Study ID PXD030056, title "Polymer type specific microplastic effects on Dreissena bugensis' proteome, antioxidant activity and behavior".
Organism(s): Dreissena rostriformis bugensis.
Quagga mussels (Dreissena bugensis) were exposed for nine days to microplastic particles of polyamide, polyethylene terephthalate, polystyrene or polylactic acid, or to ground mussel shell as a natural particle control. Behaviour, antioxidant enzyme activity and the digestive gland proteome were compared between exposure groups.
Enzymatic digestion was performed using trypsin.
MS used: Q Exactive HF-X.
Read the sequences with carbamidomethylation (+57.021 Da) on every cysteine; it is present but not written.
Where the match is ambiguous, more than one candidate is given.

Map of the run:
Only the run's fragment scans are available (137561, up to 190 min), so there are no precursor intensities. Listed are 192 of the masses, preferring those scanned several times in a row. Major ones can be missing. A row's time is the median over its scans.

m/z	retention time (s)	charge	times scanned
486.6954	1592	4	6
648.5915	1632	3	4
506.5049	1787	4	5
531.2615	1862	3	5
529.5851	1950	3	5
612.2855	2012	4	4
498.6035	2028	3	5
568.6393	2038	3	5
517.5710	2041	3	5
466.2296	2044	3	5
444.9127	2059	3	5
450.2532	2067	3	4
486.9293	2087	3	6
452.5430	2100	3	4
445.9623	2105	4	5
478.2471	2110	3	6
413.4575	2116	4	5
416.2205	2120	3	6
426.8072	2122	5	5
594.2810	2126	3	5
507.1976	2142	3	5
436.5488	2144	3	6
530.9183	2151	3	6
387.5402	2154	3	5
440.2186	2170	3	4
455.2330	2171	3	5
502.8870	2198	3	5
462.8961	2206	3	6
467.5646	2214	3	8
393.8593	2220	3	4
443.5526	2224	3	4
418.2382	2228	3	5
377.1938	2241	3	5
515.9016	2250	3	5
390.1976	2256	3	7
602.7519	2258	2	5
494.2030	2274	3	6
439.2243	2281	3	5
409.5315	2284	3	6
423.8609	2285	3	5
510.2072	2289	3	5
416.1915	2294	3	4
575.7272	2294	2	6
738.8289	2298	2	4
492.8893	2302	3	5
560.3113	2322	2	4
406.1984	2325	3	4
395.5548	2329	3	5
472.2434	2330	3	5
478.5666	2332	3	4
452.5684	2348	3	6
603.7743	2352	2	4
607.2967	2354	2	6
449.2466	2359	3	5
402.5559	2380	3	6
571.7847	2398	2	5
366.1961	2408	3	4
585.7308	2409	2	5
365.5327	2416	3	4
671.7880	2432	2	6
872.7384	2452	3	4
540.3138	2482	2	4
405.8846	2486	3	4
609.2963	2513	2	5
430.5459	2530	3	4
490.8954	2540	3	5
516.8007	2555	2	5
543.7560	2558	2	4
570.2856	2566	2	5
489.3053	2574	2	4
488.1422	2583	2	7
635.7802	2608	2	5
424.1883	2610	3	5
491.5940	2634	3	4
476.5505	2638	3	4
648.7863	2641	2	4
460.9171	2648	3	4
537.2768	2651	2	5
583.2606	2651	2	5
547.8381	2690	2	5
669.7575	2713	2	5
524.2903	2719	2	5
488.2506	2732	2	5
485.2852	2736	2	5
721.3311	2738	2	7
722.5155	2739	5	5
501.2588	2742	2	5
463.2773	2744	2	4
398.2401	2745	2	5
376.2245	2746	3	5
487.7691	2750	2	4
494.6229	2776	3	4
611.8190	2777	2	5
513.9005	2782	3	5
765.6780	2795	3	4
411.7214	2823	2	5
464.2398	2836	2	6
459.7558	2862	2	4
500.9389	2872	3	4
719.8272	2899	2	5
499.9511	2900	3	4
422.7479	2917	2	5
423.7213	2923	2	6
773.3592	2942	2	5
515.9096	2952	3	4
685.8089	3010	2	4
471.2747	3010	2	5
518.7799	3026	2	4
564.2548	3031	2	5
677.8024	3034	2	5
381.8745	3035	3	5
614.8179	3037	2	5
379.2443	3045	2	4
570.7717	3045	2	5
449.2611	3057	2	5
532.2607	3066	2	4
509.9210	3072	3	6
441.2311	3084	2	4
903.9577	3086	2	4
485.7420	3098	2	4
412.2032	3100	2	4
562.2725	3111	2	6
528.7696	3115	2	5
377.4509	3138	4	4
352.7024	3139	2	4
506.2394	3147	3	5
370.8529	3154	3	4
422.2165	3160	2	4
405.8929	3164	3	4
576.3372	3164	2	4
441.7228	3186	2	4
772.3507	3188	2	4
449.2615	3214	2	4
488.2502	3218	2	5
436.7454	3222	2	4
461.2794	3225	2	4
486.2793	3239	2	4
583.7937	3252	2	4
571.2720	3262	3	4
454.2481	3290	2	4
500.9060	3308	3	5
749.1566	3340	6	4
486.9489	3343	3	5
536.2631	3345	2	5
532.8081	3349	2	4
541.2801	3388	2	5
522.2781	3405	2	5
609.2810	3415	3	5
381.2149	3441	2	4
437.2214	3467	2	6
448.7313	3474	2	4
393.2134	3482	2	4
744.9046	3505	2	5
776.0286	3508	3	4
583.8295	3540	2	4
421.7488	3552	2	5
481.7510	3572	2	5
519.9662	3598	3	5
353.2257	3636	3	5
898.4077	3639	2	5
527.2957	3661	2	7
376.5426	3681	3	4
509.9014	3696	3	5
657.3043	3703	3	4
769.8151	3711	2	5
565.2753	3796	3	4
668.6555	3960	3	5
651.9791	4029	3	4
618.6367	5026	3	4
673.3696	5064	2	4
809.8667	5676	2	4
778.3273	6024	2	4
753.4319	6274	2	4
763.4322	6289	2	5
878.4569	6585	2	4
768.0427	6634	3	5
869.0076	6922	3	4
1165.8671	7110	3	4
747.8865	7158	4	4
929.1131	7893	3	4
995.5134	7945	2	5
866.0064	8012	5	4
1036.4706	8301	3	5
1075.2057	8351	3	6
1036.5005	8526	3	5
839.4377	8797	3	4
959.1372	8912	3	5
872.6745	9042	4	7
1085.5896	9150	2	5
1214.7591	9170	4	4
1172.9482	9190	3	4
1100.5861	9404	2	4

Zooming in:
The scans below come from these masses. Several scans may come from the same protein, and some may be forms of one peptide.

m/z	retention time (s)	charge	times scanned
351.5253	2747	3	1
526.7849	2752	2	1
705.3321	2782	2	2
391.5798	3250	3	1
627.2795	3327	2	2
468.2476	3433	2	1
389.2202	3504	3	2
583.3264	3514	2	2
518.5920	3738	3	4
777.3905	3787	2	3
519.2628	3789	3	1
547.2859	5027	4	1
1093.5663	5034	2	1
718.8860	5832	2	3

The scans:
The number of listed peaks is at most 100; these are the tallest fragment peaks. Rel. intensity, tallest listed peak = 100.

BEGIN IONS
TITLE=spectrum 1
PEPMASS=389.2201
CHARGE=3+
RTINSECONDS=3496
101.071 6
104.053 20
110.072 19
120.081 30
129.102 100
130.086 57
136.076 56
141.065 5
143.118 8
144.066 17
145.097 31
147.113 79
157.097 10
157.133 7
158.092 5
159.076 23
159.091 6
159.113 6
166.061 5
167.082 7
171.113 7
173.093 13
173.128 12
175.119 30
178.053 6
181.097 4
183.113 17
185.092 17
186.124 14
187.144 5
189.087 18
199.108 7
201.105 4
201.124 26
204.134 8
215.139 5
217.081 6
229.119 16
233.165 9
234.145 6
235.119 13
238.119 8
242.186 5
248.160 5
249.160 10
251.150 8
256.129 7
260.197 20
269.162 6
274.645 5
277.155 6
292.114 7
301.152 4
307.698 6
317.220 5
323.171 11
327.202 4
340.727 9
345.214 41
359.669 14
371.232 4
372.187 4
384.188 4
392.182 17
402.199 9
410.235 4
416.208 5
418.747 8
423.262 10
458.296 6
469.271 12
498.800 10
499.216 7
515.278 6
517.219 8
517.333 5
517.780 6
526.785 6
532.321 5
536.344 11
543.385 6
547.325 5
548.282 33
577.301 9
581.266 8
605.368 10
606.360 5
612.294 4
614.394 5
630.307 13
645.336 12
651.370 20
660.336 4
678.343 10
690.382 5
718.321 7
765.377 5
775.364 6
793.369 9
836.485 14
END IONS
Interpreted peaks: y1-H2O+ 129.10, y1-NH3+ 130.09, imm Y 136.08, y1+ 147.11, a2+ 201.12, b2+ 229.12, y2-H2O+ 242.19, y2+ 260.20, int GKD 301.15, int DLY 392.18, int DTGK 402.20, y7-NH3++ 410.24, y7++ 418.75, y3+ 423.26, y8++ 469.27, b5+ 515.28, y9-H2O++ 517.78, y9++ 526.79, y4+ 536.34, b6-H2O+ 612.29, b6+ 630.31, y5+ 651.37, y7+ 836.49
Putative peptide: LDTGKDLYIK
Conf.: very strong, 99%

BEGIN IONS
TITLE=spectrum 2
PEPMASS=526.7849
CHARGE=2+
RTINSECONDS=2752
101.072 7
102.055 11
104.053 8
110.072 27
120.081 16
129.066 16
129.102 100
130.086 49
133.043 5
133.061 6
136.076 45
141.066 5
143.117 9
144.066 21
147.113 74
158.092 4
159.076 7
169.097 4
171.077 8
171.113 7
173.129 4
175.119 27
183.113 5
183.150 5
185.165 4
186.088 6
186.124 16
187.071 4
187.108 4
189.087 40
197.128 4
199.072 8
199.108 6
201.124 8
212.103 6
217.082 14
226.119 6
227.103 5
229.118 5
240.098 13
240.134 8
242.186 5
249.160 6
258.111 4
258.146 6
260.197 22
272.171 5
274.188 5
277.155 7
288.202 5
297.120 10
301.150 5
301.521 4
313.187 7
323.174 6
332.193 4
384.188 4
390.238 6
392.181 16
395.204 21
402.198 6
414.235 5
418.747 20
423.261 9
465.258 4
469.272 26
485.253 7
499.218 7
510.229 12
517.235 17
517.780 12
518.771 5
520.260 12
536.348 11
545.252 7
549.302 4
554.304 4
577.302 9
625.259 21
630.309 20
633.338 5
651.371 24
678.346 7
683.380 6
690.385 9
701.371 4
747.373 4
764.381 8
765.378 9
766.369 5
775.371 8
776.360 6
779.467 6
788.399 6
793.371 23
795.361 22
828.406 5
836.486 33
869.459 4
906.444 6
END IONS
Against scan 1, the neutral mass is about 113.08 Da lighter. Shared peaks include scan 1's y1+, y2+, y3+, y4+, y5+, y7+, y7++ and y8++. Shifted by that mass: scan 1's b5+ to 402.20 (b4+ here).
Interpreted peaks: y1-H2O+ 129.10, y1-NH3+ 130.09, imm Y 136.08, int TG-H2O 141.07, y1+ 147.11, int TG 159.08, int GK 186.12, a2+ 189.09, b2-H2O+ 199.07, int DL-CO 201.12, b2+ 217.08, int DL 229.12, y2-H2O+ 242.19, int LY-CO 249.16, y2+ 260.20, int LY 277.16, int GKD 301.15, b4-H2O+ 384.19, y6++ 390.24, int DLY 392.18, b4+ 402.20, int GKDL 414.24, y7++ 418.75, y3+ 423.26, y8++ 469.27, b5-H2O+ 499.22, prec-H2O++ 517.78, y4+ 536.35, b6+ 630.31, y5+ 651.37, a7+ 765.38, b7-H2O+ 775.37, y6+ 779.47, b7+ 793.37, y7+ 836.49
Putative peptide: DTGKDLYIK
Conf.: very strong, 99%

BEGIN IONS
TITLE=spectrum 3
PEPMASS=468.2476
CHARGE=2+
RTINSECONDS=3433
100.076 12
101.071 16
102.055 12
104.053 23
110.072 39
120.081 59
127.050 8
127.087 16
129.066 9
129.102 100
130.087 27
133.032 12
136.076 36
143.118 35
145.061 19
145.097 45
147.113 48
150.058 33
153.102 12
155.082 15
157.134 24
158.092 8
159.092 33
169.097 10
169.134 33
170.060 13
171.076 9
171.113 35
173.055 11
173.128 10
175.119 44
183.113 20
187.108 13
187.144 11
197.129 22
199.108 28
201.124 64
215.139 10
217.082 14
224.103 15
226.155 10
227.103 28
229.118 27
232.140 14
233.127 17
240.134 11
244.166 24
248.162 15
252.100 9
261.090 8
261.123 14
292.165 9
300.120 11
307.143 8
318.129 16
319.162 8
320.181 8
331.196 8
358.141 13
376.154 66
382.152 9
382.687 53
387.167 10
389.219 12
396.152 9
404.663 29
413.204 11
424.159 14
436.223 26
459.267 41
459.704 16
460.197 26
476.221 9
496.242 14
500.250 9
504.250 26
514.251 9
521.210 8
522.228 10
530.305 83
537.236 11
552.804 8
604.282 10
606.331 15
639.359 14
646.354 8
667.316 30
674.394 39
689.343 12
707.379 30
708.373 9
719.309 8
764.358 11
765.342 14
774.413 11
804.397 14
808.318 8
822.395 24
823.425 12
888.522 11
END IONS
Interpreted peaks: imm M 104.05, y1-H2O+ 129.10, y1-NH3+ 130.09, y1+ 147.11, a2+ 201.12, b2+ 229.12, y2+ 248.16, y4+ 436.22, y6+ 606.33, y7+ 707.38, y8-H2O+ 804.40, y8+ 822.40
Putative peptide: IDTGIGMTK
Conf.: strong, 90%

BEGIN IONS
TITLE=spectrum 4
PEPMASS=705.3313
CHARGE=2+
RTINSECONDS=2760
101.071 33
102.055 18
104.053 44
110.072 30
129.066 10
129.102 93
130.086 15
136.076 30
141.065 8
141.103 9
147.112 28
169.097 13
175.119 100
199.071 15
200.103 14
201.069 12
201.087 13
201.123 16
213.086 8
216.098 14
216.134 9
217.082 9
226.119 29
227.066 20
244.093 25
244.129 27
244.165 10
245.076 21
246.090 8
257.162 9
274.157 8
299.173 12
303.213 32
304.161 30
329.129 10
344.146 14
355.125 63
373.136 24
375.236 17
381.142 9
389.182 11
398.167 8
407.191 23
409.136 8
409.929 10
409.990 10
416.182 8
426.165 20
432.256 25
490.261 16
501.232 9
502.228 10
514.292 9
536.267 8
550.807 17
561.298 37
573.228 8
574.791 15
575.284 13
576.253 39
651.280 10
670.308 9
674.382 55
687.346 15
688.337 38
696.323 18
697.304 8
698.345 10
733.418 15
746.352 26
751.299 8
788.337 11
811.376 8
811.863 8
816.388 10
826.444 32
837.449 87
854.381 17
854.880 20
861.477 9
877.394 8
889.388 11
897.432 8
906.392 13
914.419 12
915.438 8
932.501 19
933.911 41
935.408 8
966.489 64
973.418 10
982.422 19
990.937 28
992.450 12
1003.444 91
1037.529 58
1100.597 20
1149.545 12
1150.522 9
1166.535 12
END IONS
Interpreted peaks: imm Q 101.07, a1+ 102.06, imm Y 136.08, y1+ 175.12, a2+ 217.08, b2-H2O+ 227.07, b2+ 245.08, y2+ 303.21, b3-H2O+ 355.13, b3+ 373.14, b4-H2O+ 426.17, y3+ 432.26, y4+ 561.30, y5+ 674.38, prec-H2O++ 696.32, y6+ 837.45, y7+ 966.49, y8+ 1037.53
Putative peptide: EDQAEYLEEKR
Conf.: very strong, 99%

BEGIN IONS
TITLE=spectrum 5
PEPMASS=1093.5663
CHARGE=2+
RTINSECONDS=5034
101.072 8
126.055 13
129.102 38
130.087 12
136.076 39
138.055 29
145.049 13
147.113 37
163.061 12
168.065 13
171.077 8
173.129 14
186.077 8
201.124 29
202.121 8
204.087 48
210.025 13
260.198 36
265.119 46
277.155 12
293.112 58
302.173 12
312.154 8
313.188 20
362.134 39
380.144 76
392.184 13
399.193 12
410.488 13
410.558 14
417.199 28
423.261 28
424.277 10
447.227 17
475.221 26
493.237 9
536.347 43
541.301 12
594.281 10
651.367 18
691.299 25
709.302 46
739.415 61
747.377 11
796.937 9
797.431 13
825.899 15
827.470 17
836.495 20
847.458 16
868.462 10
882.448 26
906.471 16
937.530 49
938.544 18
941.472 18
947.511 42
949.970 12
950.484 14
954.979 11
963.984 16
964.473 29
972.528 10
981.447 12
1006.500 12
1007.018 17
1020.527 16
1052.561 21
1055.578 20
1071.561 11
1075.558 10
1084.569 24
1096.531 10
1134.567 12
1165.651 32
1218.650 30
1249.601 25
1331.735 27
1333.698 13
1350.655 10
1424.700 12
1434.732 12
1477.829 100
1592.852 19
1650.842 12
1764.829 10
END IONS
Against scan 1, the neutral mass is about 1020.48 Da heavier. Recurring here: that scan's y1+, y2+, y3+, y4+, y5+ and y7+. Moved by the same mass: scan 1's b2+ to 1249.60 (b11+ here).
Interpreted peaks: y1-H2O+ 129.10, y1-NH3+ 130.09, imm Y 136.08, y1+ 147.11, int SL-CO 173.13, int SL 201.12, y2+ 260.20, a2+ 265.12, int LY 277.16, b2+ 293.11, int SLT 302.17, int PSK 313.19, b3-H2O+ 362.13, b3+ 380.14, int DLY 392.18, int SLTD 417.20, y3+ 423.26, b4-H2O+ 475.22, b4+ 493.24, y4+ 536.35, int PSKLD 541.30, b5+ 594.28, y5+ 651.37, b6-H2O+ 691.30, b6+ 709.30, y13++ 739.42, y14++ 796.94, b15++ 825.90, y7+ 836.50, y15++ 847.46, b16++ 882.45, y8+ 937.53, y17++ 947.51, b17-H2O++ 954.98, b17++ 963.98, b18++ 1020.53, y9+ 1052.56, prec-H2O++ 1084.57, b10+ 1134.57, y10+ 1165.65, b11+ 1249.60, b12+ 1350.66, y13+ 1477.83, y14+ 1592.85
Putative peptide: YESLTDPSKLDTGKDLYIK
Conf.: very strong, 99%

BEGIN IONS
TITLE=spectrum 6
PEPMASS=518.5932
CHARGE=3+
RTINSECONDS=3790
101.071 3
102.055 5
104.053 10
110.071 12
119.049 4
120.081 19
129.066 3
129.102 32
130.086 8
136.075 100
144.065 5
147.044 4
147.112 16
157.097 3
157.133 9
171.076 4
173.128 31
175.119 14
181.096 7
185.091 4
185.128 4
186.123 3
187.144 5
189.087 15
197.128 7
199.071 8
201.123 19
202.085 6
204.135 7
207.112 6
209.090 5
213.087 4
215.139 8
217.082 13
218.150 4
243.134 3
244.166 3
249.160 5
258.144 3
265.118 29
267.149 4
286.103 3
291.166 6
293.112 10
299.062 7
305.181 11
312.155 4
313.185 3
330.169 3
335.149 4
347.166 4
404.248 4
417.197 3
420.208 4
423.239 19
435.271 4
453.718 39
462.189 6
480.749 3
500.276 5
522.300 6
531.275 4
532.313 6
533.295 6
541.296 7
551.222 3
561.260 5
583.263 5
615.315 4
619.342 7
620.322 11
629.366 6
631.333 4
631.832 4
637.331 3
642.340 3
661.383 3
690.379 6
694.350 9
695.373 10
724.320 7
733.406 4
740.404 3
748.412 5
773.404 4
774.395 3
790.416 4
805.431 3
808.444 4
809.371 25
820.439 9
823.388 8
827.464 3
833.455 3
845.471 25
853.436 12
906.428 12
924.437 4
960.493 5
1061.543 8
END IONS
Relative to scan 5, the neutral mass is about 632.36 Da lighter. Recurring here: that scan's b2+ and y1+. Shifted by that mass, divided by the ion's charge: scan 5's y7+ to 204.14 (y2+ here), y9+ to 420.21 (y4+ here), y10+ to 533.30 (y5+ here), y13+ to 845.47 (y8+ here), y13++ to 423.24 (y8++ here).
Interpreted peaks: imm E 102.06, y1-H2O+ 129.10, y1-NH3+ 130.09, imm Y 136.08, y1+ 147.11, y2-H2O+ 186.12, y2+ 204.14, y5-H2O++ 258.14, a2+ 265.12, y5++ 267.15, b2+ 293.11, y3+ 305.18, int PSK 313.19, int SLTD 417.20, y4+ 420.21, y8++ 423.24, y9++ 480.75, y10++ 531.28, y5+ 533.30, int PSKLD 541.30, y12++ 631.33, y12++ isotope 631.83, int PSKLDT 642.34, y6+ 661.38, y7+ 748.41, y8-H2O+ 827.46, y8+ 845.47, y9+ 960.49, y10+ 1061.54
Putative peptide: YESLTDPSKLDTGK
Conf.: very strong, 99%

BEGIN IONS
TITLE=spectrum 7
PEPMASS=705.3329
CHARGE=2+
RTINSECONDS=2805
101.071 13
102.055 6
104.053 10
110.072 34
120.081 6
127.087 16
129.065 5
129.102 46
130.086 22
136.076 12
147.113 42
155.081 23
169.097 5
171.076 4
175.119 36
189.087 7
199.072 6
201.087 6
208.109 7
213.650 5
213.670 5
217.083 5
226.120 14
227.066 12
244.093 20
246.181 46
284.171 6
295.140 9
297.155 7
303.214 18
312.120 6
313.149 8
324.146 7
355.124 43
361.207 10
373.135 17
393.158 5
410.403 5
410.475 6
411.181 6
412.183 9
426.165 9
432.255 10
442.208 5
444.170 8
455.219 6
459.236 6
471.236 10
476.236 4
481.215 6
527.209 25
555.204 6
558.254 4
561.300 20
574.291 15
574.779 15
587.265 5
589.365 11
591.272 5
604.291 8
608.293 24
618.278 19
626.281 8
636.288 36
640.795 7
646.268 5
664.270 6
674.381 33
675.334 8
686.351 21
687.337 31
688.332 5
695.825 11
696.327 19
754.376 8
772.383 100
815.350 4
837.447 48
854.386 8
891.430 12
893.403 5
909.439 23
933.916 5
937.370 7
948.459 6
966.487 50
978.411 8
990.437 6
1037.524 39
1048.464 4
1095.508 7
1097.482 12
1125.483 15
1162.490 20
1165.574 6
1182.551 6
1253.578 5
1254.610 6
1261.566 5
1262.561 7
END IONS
Same precursor as scan 4. The peaks in common include that scan's y1+, y2+, y3+, y4+, y5+, y6+, y7+ and y8+.
Interpreted peaks: imm Q 101.07, a1+ 102.06, imm Y 136.08, y1+ 175.12, a2+ 217.08, b2-H2O+ 227.07, y2+ 303.21, b3-H2O+ 355.12, b3+ 373.14, b4-H2O+ 426.17, y3+ 432.26, b4+ 444.17, b5-H2O+ 555.20, y4+ 561.30, y9-H2O++ 574.29, y9-NH3++ 574.78, b10++ 618.28, y5+ 674.38, prec-H2O++ 696.33, y6+ 837.45, y7+ 966.49, b8+ 978.41, y8+ 1037.52, y9+ 1165.57
Putative peptide: EDQAEYLEEKR
Conf.: very strong, 99%

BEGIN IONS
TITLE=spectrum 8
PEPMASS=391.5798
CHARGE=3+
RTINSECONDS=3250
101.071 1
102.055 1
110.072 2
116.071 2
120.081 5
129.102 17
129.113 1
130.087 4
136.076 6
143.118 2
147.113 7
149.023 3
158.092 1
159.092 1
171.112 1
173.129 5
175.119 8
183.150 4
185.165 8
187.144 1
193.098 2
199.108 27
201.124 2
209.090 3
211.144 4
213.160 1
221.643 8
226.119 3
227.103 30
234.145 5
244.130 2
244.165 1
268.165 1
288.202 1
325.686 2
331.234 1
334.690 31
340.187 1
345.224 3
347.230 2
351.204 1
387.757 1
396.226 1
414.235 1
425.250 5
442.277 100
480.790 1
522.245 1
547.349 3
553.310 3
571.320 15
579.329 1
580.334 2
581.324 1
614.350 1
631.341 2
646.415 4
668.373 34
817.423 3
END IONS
Interpreted peaks: y1-H2O+ 129.10, y1-NH3+ 130.09, y1+ 147.11, a2+ 185.17, b2+ 213.16, y2+ 234.15, y3+ 347.23, y7++ 387.76, y9++ 480.79, y5+ 547.35, y6+ 646.42
Putative peptide: LVADKVTVISK
Conf.: strong, 90%

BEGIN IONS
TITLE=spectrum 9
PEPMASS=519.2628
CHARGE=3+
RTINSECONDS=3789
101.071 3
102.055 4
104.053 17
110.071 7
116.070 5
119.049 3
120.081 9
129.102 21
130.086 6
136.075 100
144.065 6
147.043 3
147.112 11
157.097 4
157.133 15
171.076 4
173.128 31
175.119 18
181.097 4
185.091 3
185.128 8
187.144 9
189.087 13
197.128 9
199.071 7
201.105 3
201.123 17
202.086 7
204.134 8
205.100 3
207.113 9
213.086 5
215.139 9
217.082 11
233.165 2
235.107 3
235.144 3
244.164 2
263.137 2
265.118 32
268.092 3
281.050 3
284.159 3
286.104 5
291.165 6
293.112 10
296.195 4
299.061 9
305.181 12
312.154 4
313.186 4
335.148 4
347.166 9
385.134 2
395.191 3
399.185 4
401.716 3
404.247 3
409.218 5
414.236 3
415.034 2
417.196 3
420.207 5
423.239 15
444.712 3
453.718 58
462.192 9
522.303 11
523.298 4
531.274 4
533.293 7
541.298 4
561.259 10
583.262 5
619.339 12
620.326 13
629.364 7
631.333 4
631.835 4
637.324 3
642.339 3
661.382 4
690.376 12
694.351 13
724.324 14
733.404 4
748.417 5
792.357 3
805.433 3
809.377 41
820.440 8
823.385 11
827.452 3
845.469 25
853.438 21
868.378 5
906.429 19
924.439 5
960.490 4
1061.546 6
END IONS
Interpreted peaks: imm E 102.06, y1-H2O+ 129.10, y1-NH3+ 130.09, imm Y 136.08, y1+ 147.11, y2+ 204.13, a2+ 265.12, b2+ 293.11, y3+ 305.18, int PSK 313.19, y8-H2O++ 414.24, int SLTD 417.20, y4+ 420.21, y8++ 423.24, y10++ 531.27, y5+ 533.29, int PSKLD 541.30, y12++ 631.33, y12++ isotope 631.84, int PSKLDT 642.34, y6+ 661.38, y7+ 748.42, y8-H2O+ 827.45, y8+ 845.47, y9+ 960.49, y10+ 1061.55
Putative peptide: YESLTDPSKLDTGK with an M+2 precursor
Conf.: very strong, 99%

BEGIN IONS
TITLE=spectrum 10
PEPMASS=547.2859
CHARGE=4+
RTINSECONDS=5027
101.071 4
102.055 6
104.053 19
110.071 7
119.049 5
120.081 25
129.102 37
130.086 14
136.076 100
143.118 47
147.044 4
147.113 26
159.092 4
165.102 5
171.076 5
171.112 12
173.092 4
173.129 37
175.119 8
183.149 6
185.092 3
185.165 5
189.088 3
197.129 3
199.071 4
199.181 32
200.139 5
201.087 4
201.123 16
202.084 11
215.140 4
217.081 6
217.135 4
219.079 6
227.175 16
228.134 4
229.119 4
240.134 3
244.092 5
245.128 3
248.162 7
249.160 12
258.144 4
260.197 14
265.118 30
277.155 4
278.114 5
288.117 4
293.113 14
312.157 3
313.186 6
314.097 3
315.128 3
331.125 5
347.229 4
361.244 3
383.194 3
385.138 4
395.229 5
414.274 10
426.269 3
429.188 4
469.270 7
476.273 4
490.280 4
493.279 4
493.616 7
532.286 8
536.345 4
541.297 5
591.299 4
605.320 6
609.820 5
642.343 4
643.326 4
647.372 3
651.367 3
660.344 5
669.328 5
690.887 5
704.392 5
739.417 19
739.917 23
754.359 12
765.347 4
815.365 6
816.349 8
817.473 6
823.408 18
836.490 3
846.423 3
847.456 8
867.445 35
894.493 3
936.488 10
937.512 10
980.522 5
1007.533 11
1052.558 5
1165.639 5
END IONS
Same neutral mass as scan 5, at another charge and at about the same time. The peaks in common include scan 5's y2+, y4+, y5+, y7+, y9+, y10+, y13++ and y15++.
Interpreted peaks: imm E 102.06, y1-H2O+ 129.10, y1-NH3+ 130.09, imm Y 136.08, y1+ 147.11, y2+ 260.20, a2+ 265.12, b2+ 293.11, y8+++ 313.19, int PSKL 426.27, y8++ 469.27, y13+++ 493.28, y13+++ isotope 493.62, y4+ 536.35, int PSKLD 541.30, int PSKLDT 642.34, y11++ 647.37, y5+ 651.37, y12++ 690.89, y13++ 739.42, y13++ isotope 739.92, y7+ 836.49, y15++ 847.46, y9+ 1052.56, y10+ 1165.64
Putative peptide: YESLTDPSKLDTGKDLYIK
Conf.: very strong, 99%

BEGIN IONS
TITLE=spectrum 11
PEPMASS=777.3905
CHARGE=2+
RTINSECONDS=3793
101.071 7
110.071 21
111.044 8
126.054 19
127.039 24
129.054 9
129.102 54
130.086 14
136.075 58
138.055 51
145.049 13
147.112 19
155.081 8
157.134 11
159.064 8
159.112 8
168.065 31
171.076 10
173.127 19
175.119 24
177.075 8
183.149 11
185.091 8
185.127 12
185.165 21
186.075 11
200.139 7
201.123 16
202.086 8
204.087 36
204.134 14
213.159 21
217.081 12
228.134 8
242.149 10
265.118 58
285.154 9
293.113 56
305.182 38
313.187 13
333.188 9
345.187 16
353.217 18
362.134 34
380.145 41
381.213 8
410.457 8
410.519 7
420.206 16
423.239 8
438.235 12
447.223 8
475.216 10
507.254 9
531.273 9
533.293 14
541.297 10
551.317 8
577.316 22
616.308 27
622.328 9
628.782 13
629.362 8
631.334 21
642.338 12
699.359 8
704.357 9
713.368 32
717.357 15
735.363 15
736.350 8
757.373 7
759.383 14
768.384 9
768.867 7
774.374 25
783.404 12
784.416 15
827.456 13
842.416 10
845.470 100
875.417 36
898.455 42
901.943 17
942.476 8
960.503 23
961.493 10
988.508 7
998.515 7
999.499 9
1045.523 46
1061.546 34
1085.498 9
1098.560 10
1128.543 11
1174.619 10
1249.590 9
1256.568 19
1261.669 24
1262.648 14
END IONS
The same neutral mass as scan 6, in a different charge state and at about the same time. Recurring here: scan 6's y4+, y5+, y8+, y8++, y9+, y10+, y10++ and y12++.
Interpreted peaks: y1-H2O+ 129.10, y1-NH3+ 130.09, imm Y 136.08, y1+ 147.11, y2+ 204.13, a2+ 265.12, b2+ 293.11, y3+ 305.18, int PSK 313.19, b3-H2O+ 362.13, b3+ 380.15, y4+ 420.21, y8++ 423.24, b4-H2O+ 475.22, y10++ 531.27, y5+ 533.29, int PSKLD 541.30, y12-H2O++ 622.33, y12++ 631.33, prec-H2O++ 768.38, prec-NH3++ 768.87, y8-H2O+ 827.46, y8+ 845.47, y9+ 960.50, y10+ 1061.55, y11+ 1174.62, b11+ 1249.59, y12+ 1261.67
Putative peptide: YESLTDPSKLDTGK
Conf.: very strong, 99%

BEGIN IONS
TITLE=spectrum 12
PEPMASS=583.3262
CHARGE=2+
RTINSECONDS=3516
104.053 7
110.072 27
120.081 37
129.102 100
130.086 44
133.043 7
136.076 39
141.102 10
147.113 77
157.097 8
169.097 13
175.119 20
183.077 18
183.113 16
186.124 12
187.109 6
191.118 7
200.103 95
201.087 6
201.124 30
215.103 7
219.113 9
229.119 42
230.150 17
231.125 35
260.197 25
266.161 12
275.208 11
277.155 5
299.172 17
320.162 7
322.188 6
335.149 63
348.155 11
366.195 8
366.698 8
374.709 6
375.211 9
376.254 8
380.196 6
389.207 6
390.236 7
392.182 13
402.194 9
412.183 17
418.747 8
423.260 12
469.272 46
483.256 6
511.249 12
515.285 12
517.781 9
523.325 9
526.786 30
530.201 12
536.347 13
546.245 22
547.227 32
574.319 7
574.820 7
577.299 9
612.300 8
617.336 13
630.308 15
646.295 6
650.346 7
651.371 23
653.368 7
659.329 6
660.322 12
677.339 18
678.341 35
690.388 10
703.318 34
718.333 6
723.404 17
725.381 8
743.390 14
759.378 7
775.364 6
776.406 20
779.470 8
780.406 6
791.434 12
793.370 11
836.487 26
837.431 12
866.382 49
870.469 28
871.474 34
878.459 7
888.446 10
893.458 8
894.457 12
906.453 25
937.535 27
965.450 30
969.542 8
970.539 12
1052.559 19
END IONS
Same neutral mass as scan 1, in a different charge state and at about the same time. Shared peaks include that scan's y2+, y3+, y4+, y5+, y7+, y7++, y8++ and y9++.
Interpreted peaks: y1-H2O+ 129.10, y1-NH3+ 130.09, imm Y 136.08, y1+ 147.11, a2+ 201.12, b2+ 229.12, y2+ 260.20, y6++ 390.24, int DLY 392.18, y7++ 418.75, y3+ 423.26, y8++ 469.27, b5+ 515.29, y9-H2O++ 517.78, y9++ 526.79, y4+ 536.35, prec-H2O++ 574.32, prec-H2O++ isotope 574.82, b6-H2O+ 612.30, b6+ 630.31, y5+ 651.37, b7-H2O+ 725.38, b7+ 743.39, y6+ 779.47, y7+ 836.49, a8+ 878.46, b8-H2O+ 888.45, b8+ 906.45, y8+ 937.54, y9+ 1052.56
Putative peptide: LDTGKDLYIK
Conf.: very strong, 99%
Likely interfering peptide: KHPAENVVFAEFTKK, 3+, precursor 582.32. Ions: b2+ 266.16, y2+ 275.21, y3+ 376.25, y4+ 523.33, b6+ 677.34, y6+ 723.40, b7+ 776.41, y7+ 870.47, y8+ 969.54

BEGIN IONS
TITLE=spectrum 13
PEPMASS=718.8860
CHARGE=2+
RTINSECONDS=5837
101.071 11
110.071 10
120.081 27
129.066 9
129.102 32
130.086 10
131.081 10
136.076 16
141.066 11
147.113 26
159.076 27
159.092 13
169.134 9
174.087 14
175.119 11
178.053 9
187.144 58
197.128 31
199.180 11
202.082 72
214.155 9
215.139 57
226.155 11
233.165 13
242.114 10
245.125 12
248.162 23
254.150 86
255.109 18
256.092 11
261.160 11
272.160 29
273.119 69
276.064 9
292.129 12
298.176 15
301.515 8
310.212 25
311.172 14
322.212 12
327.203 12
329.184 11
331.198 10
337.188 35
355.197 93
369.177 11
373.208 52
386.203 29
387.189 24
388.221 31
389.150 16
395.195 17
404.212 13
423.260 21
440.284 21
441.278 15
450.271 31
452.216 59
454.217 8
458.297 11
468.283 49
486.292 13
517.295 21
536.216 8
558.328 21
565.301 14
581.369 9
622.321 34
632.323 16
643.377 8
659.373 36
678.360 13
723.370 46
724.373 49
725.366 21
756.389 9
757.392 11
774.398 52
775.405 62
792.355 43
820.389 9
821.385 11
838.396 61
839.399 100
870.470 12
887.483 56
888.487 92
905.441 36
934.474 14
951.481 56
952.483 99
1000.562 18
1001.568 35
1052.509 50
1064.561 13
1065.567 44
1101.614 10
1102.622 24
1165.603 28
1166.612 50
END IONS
Interpreted peaks: y1-H2O+ 129.10, y1-NH3+ 130.09, a2+ 131.08, b2-H2O+ 141.07, y1+ 147.11, b2+ 159.08, y2+ 248.16, b3-H2O+ 254.15, b3+ 272.16, int TGIG 329.18, y3-CH4SO+ 331.20, b4-H2O+ 355.20, b4+ 373.21, int IDTG 387.19, y4-CH4SO+ 388.22, y3+ 395.20, y4+ 452.22, a5+ 458.30, b5-H2O+ 468.28, b5+ 486.29, y5+ 565.30, b6-H2O+ 581.37, y6+ 622.32, y7-CH4SO+ 659.37, y7+ 723.37, y8-CH4SO+ 774.40, y8-H2O+ 820.39, y8+ 838.40, y9-CH4SO+ 887.48, y9+ 951.48, y10-CH4SO+ 1000.56, y10+ 1064.56, y11-CH4SO+ 1101.61, y11+ 1165.60
Putative peptide: GTLTLIDTGIGM(+15.99)TK
Conf.: very strong, 99%

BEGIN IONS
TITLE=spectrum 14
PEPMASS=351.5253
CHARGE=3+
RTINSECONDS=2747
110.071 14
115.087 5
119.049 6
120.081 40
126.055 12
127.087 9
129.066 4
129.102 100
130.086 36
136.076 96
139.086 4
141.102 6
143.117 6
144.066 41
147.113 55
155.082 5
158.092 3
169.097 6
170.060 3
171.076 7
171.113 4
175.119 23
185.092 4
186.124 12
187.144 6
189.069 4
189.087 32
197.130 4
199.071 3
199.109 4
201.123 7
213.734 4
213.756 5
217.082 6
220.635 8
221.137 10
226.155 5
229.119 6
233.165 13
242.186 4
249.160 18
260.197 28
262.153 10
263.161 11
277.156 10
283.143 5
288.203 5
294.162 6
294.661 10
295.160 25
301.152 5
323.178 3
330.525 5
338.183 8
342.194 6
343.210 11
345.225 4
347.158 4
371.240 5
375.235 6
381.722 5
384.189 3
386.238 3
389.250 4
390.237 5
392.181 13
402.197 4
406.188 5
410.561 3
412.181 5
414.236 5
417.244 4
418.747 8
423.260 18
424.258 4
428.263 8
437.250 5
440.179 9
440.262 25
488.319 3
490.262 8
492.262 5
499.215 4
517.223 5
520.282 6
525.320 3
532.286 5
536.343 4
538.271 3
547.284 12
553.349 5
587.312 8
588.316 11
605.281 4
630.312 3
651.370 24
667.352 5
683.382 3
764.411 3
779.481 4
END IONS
Same neutral mass as scan 2, in a different charge state and at about the same time. The peaks in common include scan 2's b6+, y1+, y2+, y3+, y4+, y5+, y6++ and y7++.
Interpreted peaks: y1-H2O+ 129.10, y1-NH3+ 130.09, imm Y 136.08, y1+ 147.11, a2+ 189.09, b2-H2O+ 199.07, b2+ 217.08, y2-H2O+ 242.19, y2+ 260.20, int GKD 301.15, y6-NH3++ 381.72, b4-H2O+ 384.19, y6++ 390.24, int DLY 392.18, b4+ 402.20, int GKDL 414.24, y7++ 418.75, y3+ 423.26, b5-H2O+ 499.22, b5+ 517.22, y4+ 536.34, b6+ 630.31, y5+ 651.37
Putative peptide: DTGKDLYIK
Conf.: very strong, 99%

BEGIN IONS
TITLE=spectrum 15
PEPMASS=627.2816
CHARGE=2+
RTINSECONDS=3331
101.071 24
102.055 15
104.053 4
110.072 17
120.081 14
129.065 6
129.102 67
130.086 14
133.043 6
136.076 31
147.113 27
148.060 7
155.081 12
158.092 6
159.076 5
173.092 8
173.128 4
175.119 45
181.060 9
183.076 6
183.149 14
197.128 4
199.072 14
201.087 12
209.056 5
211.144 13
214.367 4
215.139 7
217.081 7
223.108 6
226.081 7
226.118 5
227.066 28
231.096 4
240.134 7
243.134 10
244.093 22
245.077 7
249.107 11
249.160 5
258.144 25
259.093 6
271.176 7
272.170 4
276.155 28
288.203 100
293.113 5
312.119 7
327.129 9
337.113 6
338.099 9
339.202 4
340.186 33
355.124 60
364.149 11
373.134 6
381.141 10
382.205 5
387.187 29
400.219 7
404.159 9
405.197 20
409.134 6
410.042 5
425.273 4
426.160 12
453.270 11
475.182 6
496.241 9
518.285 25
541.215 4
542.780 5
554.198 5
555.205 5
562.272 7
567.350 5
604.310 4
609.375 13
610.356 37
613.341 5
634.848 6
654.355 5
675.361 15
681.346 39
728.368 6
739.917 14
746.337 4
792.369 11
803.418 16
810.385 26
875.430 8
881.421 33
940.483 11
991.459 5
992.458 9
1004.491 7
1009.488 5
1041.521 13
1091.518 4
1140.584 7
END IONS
Relative to scan 4, this peptide measures about 156.10 Da lighter. The peaks in common include scan 4's b2+ and b3+. Moved by the same mass: that scan's y2+ to 147.11 (y1+ here), y3+ to 276.16 (y2+ here), y4+ to 405.20 (y3+ here), y5+ to 518.29 (y4+ here), y6+ to 681.35 (y5+ here).
Interpreted peaks: imm Q 101.07, a1+ 102.06, y1-H2O+ 129.10, y1-NH3+ 130.09, imm Y 136.08, y1+ 147.11, a2+ 217.08, b2-H2O+ 227.07, b2+ 245.08, y2-H2O+ 258.14, y2+ 276.16, b3-H2O+ 355.12, int AEY 364.15, b3+ 373.13, y3-H2O+ 387.19, y3+ 405.20, b4-H2O+ 426.16, y8-H2O++ 496.24, y4+ 518.29, b5-H2O+ 555.21, y5+ 681.35, y6-H2O+ 792.37, y6+ 810.39, y7+ 881.42, y8-NH3+ 992.46, y8+ 1009.49
Putative peptide: EDQAEYLEEK
Conf.: very strong, 99%

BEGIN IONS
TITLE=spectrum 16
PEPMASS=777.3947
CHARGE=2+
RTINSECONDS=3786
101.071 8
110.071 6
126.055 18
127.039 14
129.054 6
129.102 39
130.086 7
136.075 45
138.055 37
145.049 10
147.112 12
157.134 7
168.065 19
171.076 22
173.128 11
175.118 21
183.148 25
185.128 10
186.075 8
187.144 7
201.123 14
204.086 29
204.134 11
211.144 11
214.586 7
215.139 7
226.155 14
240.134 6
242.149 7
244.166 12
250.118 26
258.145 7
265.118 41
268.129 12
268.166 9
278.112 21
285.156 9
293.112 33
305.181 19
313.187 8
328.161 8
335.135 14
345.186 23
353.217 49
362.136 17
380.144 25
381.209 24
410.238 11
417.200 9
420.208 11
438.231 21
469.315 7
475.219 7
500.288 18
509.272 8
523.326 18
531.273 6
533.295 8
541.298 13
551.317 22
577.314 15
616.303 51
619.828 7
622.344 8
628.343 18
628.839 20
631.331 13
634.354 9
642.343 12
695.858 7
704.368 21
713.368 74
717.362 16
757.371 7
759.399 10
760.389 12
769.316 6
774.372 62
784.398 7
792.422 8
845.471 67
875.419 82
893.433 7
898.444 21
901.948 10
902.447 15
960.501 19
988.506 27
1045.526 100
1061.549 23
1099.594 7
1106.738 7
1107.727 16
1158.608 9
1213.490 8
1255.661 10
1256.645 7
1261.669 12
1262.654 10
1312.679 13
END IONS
The same precursor as scan 11 and at about the same time. Recurring here: that scan's y4+, y5+, y8+, y9+, y10+, y10++, y12+ and y12++.
Interpreted peaks: y1-H2O+ 129.10, y1-NH3+ 130.09, imm Y 136.08, y1+ 147.11, y2+ 204.13, a2+ 265.12, b2+ 293.11, y3+ 305.18, int PSK 313.19, b3-H2O+ 362.14, b3+ 380.14, int SLTD 417.20, y4+ 420.21, b4-H2O+ 475.22, y10++ 531.27, y5+ 533.30, int PSKLD 541.30, b11-H2O++ 616.30, y12++ 631.33, int PSKLDT 642.34, y13++ 695.86, y8+ 845.47, y9+ 960.50, y10+ 1061.55, y12+ 1261.67
Putative peptide: YESLTDPSKLDTGK
Conf.: strong, 90%

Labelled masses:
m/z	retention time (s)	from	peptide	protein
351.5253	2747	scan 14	DTGKDLYIK	Histidine kinase/HSP90-like ATPase domain-containing protein (A0A9D4L5F0)
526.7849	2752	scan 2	DTGKDLYIK	Histidine kinase/HSP90-like ATPase domain-containing protein (A0A9D4L5F0)
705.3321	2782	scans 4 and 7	EDQAEYLEEKR	Histidine kinase/HSP90-like ATPase domain-containing protein (A0A9D4L5F0)
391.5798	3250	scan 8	LVADKVTVISK	Histidine kinase/HSP90-like ATPase domain-containing protein (A0A9D4L5F0)
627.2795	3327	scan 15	EDQAEYLEEK	Histidine kinase/HSP90-like ATPase domain-containing protein (A0A9D4L5F0)
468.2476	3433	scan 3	IDTGIGMTK	Histidine kinase/HSP90-like ATPase domain-containing protein (A0A9D4L5F0)
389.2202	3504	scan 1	LDTGKDLYIK	Histidine kinase/HSP90-like ATPase domain-containing protein (A0A9D4L5F0)
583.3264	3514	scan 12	LDTGKDLYIK	Histidine kinase/HSP90-like ATPase domain-containing protein (A0A9D4L5F0)
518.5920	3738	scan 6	YESLTDPSKLDTGK	Histidine kinase/HSP90-like ATPase domain-containing protein (A0A9D4L5F0)
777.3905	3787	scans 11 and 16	YESLTDPSKLDTGK	Histidine kinase/HSP90-like ATPase domain-containing protein (A0A9D4L5F0)
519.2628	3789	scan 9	YESLTDPSKLDTGK with an M+2 precursor	Histidine kinase/HSP90-like ATPase domain-containing protein (A0A9D4L5F0)
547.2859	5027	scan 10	YESLTDPSKLDTGKDLYIK	Histidine kinase/HSP90-like ATPase domain-containing protein (A0A9D4L5F0)
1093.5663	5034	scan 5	YESLTDPSKLDTGKDLYIK	Histidine kinase/HSP90-like ATPase domain-containing protein (A0A9D4L5F0)
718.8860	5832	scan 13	GTLTLIDTGIGM(+15.99)TK	Histidine kinase/HSP90-like ATPase domain-containing protein (A0A9D4L5F0)

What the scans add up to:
- Scans 1, 2, 3, 4, 5, 6, 7, 8, 9, 10, 11, 12, 13, 14, 15 and 16: 9 peptides of Histidine kinase/HSP90-like ATPase domain-containing protein (DPMN_094843, A0A9D4L5F0, Dreissena polymorpha). These scans cover residues 55-73, 81-94, 137-147 and 186-196 of its 724 residues.